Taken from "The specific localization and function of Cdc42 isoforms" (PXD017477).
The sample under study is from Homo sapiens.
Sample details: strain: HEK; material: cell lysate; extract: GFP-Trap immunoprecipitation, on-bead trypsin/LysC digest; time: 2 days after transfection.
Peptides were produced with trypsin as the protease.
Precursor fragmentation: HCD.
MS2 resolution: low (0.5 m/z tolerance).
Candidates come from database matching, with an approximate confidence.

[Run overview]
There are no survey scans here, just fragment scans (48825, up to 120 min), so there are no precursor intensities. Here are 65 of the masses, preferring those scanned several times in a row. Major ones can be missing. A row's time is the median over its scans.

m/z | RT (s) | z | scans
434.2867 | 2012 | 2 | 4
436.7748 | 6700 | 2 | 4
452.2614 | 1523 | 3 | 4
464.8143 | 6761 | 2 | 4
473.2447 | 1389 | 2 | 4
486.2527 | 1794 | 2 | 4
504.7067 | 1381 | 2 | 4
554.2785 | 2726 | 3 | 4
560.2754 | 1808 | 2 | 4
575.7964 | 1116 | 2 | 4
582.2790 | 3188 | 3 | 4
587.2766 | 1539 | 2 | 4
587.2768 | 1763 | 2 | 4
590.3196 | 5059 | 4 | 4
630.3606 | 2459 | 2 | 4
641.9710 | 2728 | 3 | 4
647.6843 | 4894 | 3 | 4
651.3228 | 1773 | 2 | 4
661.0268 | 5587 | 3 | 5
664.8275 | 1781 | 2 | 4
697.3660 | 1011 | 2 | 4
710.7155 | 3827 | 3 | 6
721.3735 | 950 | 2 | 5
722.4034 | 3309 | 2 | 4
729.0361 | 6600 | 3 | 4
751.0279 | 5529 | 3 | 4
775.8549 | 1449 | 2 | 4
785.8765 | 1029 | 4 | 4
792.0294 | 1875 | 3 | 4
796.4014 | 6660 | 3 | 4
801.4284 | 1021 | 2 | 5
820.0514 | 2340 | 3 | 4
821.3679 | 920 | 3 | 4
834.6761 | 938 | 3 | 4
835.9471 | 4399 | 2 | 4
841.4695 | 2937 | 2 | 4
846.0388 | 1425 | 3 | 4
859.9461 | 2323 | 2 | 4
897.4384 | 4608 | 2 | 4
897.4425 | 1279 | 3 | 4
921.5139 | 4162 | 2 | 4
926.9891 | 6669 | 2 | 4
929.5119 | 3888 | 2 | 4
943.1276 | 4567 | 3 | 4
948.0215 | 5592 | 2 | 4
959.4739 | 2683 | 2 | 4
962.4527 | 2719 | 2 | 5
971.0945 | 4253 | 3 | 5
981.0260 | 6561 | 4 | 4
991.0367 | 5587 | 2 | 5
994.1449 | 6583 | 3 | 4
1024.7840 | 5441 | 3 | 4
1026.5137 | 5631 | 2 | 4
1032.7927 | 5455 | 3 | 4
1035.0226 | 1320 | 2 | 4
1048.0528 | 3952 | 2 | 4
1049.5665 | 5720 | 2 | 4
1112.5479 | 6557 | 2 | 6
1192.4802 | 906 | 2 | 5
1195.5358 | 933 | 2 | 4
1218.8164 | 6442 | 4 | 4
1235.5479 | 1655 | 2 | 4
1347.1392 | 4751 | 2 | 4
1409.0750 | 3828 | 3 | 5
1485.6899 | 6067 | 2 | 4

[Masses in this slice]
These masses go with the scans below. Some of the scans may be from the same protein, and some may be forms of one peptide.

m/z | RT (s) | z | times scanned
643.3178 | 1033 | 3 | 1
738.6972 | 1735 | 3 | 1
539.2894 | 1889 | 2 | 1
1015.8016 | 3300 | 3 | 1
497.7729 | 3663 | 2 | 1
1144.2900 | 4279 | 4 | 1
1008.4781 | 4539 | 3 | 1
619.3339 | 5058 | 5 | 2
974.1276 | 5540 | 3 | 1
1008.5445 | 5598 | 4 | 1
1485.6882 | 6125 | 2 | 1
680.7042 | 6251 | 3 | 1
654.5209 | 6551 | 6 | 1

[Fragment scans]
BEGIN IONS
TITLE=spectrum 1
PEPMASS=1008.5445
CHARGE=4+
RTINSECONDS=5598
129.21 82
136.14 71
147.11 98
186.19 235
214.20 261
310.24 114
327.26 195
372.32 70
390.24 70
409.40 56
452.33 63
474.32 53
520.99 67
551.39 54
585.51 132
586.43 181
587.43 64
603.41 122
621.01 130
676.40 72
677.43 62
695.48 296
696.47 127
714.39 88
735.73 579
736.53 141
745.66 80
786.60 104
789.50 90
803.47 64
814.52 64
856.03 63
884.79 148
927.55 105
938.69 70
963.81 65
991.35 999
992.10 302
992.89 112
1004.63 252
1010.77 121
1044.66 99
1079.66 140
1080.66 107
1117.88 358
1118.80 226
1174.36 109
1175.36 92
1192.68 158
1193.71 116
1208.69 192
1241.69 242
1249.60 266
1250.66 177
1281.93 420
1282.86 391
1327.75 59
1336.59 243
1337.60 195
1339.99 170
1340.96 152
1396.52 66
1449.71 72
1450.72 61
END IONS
Leading candidate: KD[-18.0106]GNASGTTLLEALDCILPPTRPTDKPLRLPLQDVYK, less likely / KDGNASGT[-18.0106]TLLEALDCILPPTRPTDKPLRLPLQDVYK, less likely / KDGNAS[-18.0106]GTTLLEALDCILPPTRPTDKPLRLPLQDVYK, less likely / KDGNASGTT[-18.0106]LLEALDCILPPTRPTDKPLRLPLQDVYK, less likely
Positional isomers that this scan does not fully resolve.
Source protein: Elongation factor 1-alpha 1 (EEF1A1, P68104) (or a close relative), if the peptide is right
Assignments for the leading candidate: {"y1-H2O": 129.21, "imm(Y)": 136.14, "y1": 147.11, "y2": 310.24, "y3": 409.40, "b11^2": 520.99, "b12^2": 585.51, "b13^2": 621.01, "y12^2": 735.73, "y19^3": 745.66, "b16^2": 786.60, "b9": 814.52, "b10": 927.55, "y19^2": 1117.88, "y20^2": 1174.36, "b34^3": 1208.69, "b35^3": 1241.69, "b25^2": 1281.93, "b14-NH3 or b26-H2O^2": 1336.59, "y23^2": 1339.99, "y24^2": 1396.52}

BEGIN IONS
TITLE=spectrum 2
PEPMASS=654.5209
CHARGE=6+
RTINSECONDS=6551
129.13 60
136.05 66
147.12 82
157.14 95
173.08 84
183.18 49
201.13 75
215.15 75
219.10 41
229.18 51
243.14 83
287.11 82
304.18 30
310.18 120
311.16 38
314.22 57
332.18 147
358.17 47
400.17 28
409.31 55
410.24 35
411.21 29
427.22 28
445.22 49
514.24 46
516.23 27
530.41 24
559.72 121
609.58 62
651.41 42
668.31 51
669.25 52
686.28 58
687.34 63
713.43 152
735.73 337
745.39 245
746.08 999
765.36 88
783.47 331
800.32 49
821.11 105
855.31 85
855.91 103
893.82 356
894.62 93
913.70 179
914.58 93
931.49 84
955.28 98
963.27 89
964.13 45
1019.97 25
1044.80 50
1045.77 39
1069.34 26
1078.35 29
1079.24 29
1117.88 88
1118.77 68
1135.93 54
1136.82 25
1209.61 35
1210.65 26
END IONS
Leading candidate: DGNASGTTLLEALDCILPPTRPTDKPLRLPLQDVYK picked at isotope +1, highly likely
Source protein: Elongation factor 1-alpha 1 (EEF1A1, P68104) (or a close relative)
Assignments: {"y1-H2O": 129.13, "imm(Y)": 136.05, "y1": 147.12, "b2": 173.08, "b3": 287.11, "y2": 310.18, "b4": 358.17, "y3": 409.31, "b5-H2O": 427.22, "b5": 445.22, "b8-H2O": 686.28, "b8-NH3": 687.34, "y18^3": 713.43, "y12^2": 735.73, "y19^3": 745.39, "y6": 765.36, "y20^3": 783.47, "b9-NH3": 800.32, "y21^3": 821.11, "y23^3": 893.82, "y25^3": 955.28, "y18^2": 1069.34, "y19^2": 1117.88}

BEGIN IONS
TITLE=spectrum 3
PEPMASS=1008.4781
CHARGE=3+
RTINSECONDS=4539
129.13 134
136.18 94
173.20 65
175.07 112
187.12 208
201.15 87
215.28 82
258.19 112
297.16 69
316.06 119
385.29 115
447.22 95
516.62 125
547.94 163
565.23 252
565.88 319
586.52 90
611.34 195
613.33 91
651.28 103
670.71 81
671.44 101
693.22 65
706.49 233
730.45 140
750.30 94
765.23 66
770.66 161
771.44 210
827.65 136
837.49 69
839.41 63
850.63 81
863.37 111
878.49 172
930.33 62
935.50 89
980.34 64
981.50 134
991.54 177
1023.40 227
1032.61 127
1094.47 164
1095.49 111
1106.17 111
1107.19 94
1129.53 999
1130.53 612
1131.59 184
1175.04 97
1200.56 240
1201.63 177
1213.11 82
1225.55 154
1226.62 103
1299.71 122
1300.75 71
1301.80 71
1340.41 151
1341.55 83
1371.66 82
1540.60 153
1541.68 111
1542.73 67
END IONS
Leading candidate: [+42.0106]-VSRPEPEGEAMDAELAVAPPGCSHLGSFK, highly likely
Source protein: Ubiquitin carboxyl-terminal hydrolase 22 (USP22, Q9UPT9)
Assignments: {"y1-H2O": 129.13, "a2": 201.15, "b5-H2O^2": 297.16, "b3": 385.29, "b10^2": 547.94, "y11^2": 565.23, "b5": 611.34, "b11^2": 613.33, "b12^2": 670.71, "b13^2": 706.49, "b15^2": 827.65, "b7": 837.49, "y8": 878.49, "y9": 935.50, "b9": 1023.40, "y10": 1032.61, "b10": 1094.47, "b10+i": 1095.49, "y11": 1129.53, "y11+i": 1130.53, "y12": 1200.56, "y12+i": 1201.63, "b11": 1225.55, "b11+i": 1226.62, "y13": 1299.71, "y13+i": 1300.75, "b12": 1340.41, "b12+i": 1341.55, "b14": 1540.60, "b14+i": 1541.68}

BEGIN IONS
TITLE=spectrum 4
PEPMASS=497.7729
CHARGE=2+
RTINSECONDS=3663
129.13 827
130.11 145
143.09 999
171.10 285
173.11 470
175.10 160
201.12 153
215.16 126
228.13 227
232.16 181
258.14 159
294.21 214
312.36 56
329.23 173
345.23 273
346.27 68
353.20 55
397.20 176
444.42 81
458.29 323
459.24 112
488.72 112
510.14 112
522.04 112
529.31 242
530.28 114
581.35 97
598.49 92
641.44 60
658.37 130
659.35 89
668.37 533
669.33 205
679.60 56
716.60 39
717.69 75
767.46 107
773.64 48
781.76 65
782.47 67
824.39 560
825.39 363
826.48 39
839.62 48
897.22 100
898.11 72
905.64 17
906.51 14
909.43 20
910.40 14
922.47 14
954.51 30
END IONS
Leading candidate: GLGVSALCFK, highly likely
Source protein: tRNA (34-2'-O)-methyltransferase regulator WDR6 (WDR6, Q9NNW5)
Assignments: {"y1-H2O": 129.13, "a2": 143.09, "b2": 171.10, "b3": 228.13, "y2": 294.21, "y3": 397.20, "precursor-H2O^2": 488.72, "y4": 510.14, "y5": 581.35, "b7": 598.49, "y6": 668.37, "y6+i": 669.33, "y7": 767.46, "y8": 824.39, "y8+i": 825.39}

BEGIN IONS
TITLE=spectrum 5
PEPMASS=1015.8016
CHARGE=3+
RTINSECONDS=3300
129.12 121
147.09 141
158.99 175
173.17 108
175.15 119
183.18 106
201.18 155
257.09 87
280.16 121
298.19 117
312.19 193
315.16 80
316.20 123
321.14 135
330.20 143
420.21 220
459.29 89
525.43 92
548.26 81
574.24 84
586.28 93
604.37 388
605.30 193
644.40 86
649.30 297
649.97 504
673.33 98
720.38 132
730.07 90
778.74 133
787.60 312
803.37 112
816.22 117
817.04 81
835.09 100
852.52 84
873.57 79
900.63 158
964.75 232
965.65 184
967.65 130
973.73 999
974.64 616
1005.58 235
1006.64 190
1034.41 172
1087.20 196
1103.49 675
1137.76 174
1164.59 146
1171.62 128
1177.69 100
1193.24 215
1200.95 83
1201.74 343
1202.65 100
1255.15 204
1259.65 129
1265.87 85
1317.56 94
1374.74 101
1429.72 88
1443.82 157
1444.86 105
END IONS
Leading candidate: VTEWQQTYTYDSGIHSGANTCVPSVSSK, highly likely
Source protein: Junction plakoglobin (JUP, P14923)
Assignments: {"y1-H2O": 129.12, "y1": 147.09, "imm(W)": 158.99, "a2": 173.17, "b2-H2O": 183.18, "b2": 201.18, "b3-H2O": 312.19, "y3": 321.14, "b3": 330.20, "y4": 420.21, "y6-H2O": 586.28, "y6": 604.37, "y6+i": 605.30, "b5": 644.40, "y17^2": 816.22, "y20^2": 1005.58, "y21^2": 1087.20, "y22^2": 1137.76, "y23^2": 1201.74, "y24^2": 1265.87}

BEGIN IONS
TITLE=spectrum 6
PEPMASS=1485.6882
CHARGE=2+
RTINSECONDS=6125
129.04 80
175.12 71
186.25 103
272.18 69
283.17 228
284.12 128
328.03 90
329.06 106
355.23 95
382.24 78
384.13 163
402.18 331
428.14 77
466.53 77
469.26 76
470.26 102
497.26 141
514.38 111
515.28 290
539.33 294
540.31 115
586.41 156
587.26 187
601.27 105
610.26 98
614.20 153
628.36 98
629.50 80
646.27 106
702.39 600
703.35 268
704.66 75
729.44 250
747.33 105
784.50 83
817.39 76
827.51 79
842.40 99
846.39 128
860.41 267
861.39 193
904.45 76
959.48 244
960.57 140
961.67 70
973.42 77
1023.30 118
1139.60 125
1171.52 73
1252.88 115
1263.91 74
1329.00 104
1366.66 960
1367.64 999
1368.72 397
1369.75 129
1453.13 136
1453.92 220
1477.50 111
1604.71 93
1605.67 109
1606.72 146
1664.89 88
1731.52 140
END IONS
Leading candidate: SGDAAIVDMVP[+15.9949]GKPM[+15.9949]CVESFSDYPPLGR, more likely than not
Source protein: Elongation factor 1-alpha 1 (EEF1A1, P68104) (or a close relative), if the peptide is right
Assignments: {"y1": 175.12, "b5-H2O": 384.13, "b5": 402.18, "b6-H2O": 497.26, "b6": 515.28, "y5": 539.33, "y5+i": 540.31, "a7": 586.41, "b7": 614.20, "y6": 702.39, "y6+i": 703.35, "b8": 729.44, "y7": 817.39, "b9-H2O": 842.40, "b9": 860.41, "y8": 904.45, "b10": 959.48, "b10+i": 960.57, "y12": 1366.66, "y12+i": 1367.64, "b16": 1604.71, "b16+i": 1605.67}

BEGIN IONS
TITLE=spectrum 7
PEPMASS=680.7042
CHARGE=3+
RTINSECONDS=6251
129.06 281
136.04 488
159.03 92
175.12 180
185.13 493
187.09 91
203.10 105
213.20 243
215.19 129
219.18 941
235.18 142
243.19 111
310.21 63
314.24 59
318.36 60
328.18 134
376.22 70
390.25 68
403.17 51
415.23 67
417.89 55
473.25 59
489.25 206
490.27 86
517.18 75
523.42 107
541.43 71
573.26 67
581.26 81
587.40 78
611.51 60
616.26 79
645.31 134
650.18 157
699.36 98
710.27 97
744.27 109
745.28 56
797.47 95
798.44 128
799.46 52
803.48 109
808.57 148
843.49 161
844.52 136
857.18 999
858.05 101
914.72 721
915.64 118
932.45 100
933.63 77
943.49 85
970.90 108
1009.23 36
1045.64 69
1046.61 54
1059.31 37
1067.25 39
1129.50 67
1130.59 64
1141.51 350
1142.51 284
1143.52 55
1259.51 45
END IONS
Leading candidate: VLDPSMVILEVACEPIRR, highly likely
Source protein: Anaphase-promoting complex subunit 2 (ANAPC2, Q9UJX6)
Assignments: {"y1": 175.12, "a2": 185.13, "b2": 213.20, "b3-H2O": 310.21, "y2-NH3": 314.24, "b3": 328.18, "y4-H2O": 523.42, "y4": 541.43, "y11^2": 650.18, "y12^2": 699.36, "y14^2": 808.57, "y15^2": 857.18, "y16^2": 914.72, "y8": 943.49, "y17^2": 970.90}

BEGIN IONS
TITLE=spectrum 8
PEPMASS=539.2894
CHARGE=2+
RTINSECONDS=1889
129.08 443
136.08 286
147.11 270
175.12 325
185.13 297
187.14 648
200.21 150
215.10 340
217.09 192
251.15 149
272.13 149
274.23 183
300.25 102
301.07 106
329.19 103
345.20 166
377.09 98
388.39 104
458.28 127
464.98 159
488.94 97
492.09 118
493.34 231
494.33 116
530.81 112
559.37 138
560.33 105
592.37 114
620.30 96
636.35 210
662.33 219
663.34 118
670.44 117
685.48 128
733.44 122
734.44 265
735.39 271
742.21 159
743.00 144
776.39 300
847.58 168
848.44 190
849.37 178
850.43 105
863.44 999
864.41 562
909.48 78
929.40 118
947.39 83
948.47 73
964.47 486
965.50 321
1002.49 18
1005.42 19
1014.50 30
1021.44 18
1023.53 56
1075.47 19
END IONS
Leading candidate: ITSNCTIGLR, highly likely
Source protein: Ubiquitin carboxyl-terminal hydrolase 22 (USP22, Q9UPT9)
Assignments: {"y1": 175.12, "a2": 187.14, "b2": 215.10, "a3": 274.23, "y3": 345.20, "y4": 458.28, "y5": 559.37, "b6": 620.30, "y6": 662.33, "y6+i": 663.34, "b7": 733.44, "y7": 776.39, "y8": 863.44, "y8+i": 864.41, "y9": 964.47, "y9+i": 965.50}

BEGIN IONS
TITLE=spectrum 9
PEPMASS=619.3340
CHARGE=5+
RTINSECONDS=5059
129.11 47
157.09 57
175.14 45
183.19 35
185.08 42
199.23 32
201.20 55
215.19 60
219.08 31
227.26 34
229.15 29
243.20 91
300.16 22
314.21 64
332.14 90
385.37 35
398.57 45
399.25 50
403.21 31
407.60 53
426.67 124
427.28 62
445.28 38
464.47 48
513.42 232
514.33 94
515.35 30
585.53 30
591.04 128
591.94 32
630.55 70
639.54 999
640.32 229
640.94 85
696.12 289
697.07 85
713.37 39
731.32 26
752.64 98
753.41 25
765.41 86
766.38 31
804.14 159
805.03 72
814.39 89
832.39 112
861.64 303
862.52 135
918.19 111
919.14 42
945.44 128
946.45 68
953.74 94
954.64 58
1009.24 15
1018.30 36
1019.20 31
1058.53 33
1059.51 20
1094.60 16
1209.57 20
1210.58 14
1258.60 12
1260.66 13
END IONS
Leading candidate: KDGNASGTTLLEALDCILPPTRPTDKPLR, highly likely
Source protein: Elongation factor 1-alpha 1 (EEF1A1, P68104) (or a close relative)
Assignments: {"y1-H2O": 157.09, "y1": 175.14, "y3": 385.37, "y4": 513.42, "y4+i": 514.33, "y10^2": 591.04, "y11^2": 639.54, "y12^2": 696.12, "b8-H2O": 713.37, "b8": 731.32, "y13^2": 752.64, "y14^2": 804.14, "b9-H2O": 814.39, "b9": 832.39, "y15^2": 861.64, "y16^2": 918.19, "b10": 945.44, "b10+i": 946.45, "y17^2": 953.74, "y18^2": 1018.30, "b11": 1058.53, "b11+i": 1059.51, "b13": 1258.60}

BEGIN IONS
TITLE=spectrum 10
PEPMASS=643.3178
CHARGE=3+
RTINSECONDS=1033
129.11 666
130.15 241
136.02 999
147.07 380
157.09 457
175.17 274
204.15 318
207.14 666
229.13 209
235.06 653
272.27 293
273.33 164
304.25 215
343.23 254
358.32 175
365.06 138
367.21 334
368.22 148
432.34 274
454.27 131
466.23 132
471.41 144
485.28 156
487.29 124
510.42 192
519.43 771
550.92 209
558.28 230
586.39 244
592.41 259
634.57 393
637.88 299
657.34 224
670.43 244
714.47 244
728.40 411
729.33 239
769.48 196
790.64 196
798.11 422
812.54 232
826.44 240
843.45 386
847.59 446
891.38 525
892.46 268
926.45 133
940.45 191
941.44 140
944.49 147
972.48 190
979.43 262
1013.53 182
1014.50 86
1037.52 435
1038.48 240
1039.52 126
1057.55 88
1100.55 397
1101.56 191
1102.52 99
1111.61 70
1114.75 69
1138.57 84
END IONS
Leading candidate: AYVKEHYPNGVCTVYGK, highly likely
Source protein: F-actin-capping protein subunit alpha-2 (CAPZA2, P47755)
Assignments: {"y1-H2O": 129.11, "imm(Y)": 136.02, "y1": 147.07, "y2": 204.15, "a2": 207.14, "b2": 235.06, "y3": 367.21, "y4": 466.23, "y10-H2O^2": 510.42, "y10^2": 519.43, "y6": 670.43, "b6": 728.40, "b6+i": 729.33, "y7": 769.48, "y14^2": 798.11, "y8": 826.44, "y15^2": 847.59, "b16^2 or b7": 891.38, "y9": 940.45, "y9+i": 941.44, "y10": 1037.52, "y10+i": 1038.48}

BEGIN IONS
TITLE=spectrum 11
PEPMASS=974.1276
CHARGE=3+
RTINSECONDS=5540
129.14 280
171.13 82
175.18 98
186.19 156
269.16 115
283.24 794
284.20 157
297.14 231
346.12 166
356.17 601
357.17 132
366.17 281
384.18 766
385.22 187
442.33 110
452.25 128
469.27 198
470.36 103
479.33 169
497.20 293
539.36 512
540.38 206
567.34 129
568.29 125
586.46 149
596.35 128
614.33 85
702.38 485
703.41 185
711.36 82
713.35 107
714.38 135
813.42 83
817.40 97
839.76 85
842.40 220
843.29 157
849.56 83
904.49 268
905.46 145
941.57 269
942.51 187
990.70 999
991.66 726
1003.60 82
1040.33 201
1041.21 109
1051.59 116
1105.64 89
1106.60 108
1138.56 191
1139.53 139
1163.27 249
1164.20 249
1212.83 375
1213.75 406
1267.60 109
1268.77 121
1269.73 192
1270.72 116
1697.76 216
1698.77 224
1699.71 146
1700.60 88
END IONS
Leading candidate: SGD[-18.0106]AAIVDMVPGKPMCVESFSDYPPLGR, less likely / S[-18.0106]GDAAIVDMVPGKPMCVESFSDYPPLGR, less likely
Positional isomers that this scan does not fully resolve.
Source protein: Elongation factor 1-alpha 1 (EEF1A1, P68104) (or a close relative), if the peptide is right
Assignments for the leading candidate: {"y1": 175.18, "a5 or b8^2": 356.17, "b5-H2O": 366.17, "b5": 384.18, "b5+i": 385.22, "y4": 442.33, "a6": 469.27, "b6-H2O": 479.33, "b6": 497.20, "y5": 539.36, "y5+i": 540.38, "b7": 596.35, "y6": 702.38, "y6+i": 703.41, "b8": 711.36, "y7": 817.40, "b9": 842.40, "y15^2": 849.56, "y8": 904.49, "y8+i": 905.46, "b10": 941.57, "b10+i": 942.51, "y18^2": 990.70, "y19^2": 1040.33, "y9": 1051.59, "y20^2": 1105.64, "y10": 1138.56, "y10+i": 1139.53, "y21^2": 1163.27, "y22^2": 1212.83, "y11": 1267.60, "y15": 1697.76, "y15+i": 1698.77}

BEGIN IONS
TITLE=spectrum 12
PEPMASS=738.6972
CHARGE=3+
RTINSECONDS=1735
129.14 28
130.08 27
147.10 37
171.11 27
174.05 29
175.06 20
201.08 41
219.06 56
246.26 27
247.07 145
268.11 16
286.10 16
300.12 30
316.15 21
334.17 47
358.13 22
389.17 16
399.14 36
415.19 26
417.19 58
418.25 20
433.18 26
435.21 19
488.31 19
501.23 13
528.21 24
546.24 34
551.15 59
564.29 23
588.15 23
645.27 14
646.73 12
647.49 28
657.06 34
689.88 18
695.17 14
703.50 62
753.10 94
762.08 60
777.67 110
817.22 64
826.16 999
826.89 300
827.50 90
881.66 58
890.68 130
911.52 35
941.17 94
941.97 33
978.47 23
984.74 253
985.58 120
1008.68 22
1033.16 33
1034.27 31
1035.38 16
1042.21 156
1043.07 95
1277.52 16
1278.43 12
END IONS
Leading candidate: MDSTEPPYSQKR[+14.0157]YEEIVK, about even / MDSTEPPYSQK[+14.0157]RYEEIVK, less likely
Positional isomers that this scan does not fully resolve.
Source protein: Elongation factor 1-alpha 1 (EEF1A1, P68104) (or a close relative)
Assignments for the leading candidate: {"y1-H2O": 129.14, "y1": 147.10, "a2": 219.06, "y2": 246.26, "b2": 247.07, "b3-H2O": 316.15, "b3": 334.17, "b4-H2O": 417.19, "b4-H2O+i": 418.25, "b4": 435.21, "y4": 488.31, "b5-H2O": 546.24, "y13^3": 551.15, "b5": 564.29, "y10^2": 647.49, "y12^2": 777.67, "y13^2": 826.16, "y14^2": 890.68, "y15^2": 941.17, "y16^2": 984.74, "y17-H2O^2": 1033.16, "y17^2": 1042.21}

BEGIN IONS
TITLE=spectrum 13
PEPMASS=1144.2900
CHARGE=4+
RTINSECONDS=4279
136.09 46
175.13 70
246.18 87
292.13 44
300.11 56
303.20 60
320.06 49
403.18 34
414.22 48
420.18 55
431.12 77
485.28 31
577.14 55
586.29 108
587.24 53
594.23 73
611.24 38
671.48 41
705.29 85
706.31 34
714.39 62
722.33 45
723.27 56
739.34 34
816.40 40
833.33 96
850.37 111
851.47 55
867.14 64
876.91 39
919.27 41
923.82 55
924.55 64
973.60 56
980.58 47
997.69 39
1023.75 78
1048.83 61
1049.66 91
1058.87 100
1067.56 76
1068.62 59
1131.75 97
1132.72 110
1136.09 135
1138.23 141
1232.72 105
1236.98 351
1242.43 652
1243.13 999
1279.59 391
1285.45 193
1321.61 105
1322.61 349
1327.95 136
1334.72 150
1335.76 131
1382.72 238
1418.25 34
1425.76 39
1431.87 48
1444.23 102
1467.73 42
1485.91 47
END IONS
Leading candidate: MNGQYQQPTDSLNNDNKYSLFAVVNHQGTLESGHYTSFIR, highly likely
Source protein: Ubiquitin carboxyl-terminal hydrolase 22 (USP22, Q9UPT9)
Assignments: {"imm(Y)": 136.09, "y1": 175.13, "b2": 246.18, "b3": 303.20, "a4": 403.18, "b4-NH3": 414.22, "b4": 431.12, "b5-NH3": 577.14, "b5": 594.23, "b6-NH3": 705.29, "b6-NH3+i": 706.31, "b6": 722.33, "b7-NH3": 833.33, "b7": 850.37, "b7+i": 851.47, "y15^2": 867.14, "y17^2": 973.60, "y8": 980.58, "y19^2": 1058.87, "y9": 1067.56, "y9+i": 1068.62, "y30^3": 1138.23, "y33^3": 1242.43, "y34^3": 1285.45, "y35^3": 1327.95, "y25-H2O^2": 1425.76, "y13": 1467.73}

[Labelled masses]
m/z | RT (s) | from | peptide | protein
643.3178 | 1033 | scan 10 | AYVKEHYPNGVCTVYGK | CAPZA2
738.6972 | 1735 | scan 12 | MDSTEPPYSQKR[+14.0157]YEEIVK (site uncertain) | EEF1A1 (or a close relative)
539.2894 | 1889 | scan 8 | ITSNCTIGLR | USP22
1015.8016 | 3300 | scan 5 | VTEWQQTYTYDSGIHSGANTCVPSVSSK | JUP
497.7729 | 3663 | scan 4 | GLGVSALCFK | WDR6
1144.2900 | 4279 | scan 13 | MNGQYQQPTDSLNNDNKYSLFAVVNHQGTLESGHYTSFIR | USP22
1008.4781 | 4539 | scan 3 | [+42.0106]-VSRPEPEGEAMDAELAVAPPGCSHLGSFK | USP22
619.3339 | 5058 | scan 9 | KDGNASGTTLLEALDCILPPTRPTDKPLR | EEF1A1 (or a close relative)
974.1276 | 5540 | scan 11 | SGD[-18.0106]AAIVDMVPGKPMCVESFSDYPPLGR (only a guess) | EEF1A1 (or a close relative), if the peptide is right
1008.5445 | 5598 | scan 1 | KD[-18.0106]GNASGTTLLEALDCILPPTRPTDKPLRLPLQDVYK (only a guess) | EEF1A1 (or a close relative), if the peptide is right
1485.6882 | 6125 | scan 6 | SGDAAIVDMVP[+15.9949]GKPM[+15.9949]CVESFSDYPPLGR (uncertain) | EEF1A1 (or a close relative), if the peptide is right
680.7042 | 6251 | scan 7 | VLDPSMVILEVACEPIRR | ANAPC2
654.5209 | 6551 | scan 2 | DGNASGTTLLEALDCILPPTRPTDKPLRLPLQDVYK picked at isotope +1 | EEF1A1 (or a close relative)

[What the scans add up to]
- Scans 2, 9 and 12: 3 peptides of Elongation factor 1-alpha 1 (EEF1A1, P68104). These scans cover residues 155-172 and 219-255 of its 462 residues. Each could also come from a close relative. Scans 1, 6 and 11 may belong here too.
- Scans 3, 8 and 13: 3 peptides of Ubiquitin carboxyl-terminal hydrolase 22 (USP22, Q9UPT9). These scans cover residues 2-30, 167-176 and 446-485 of its 525 residues.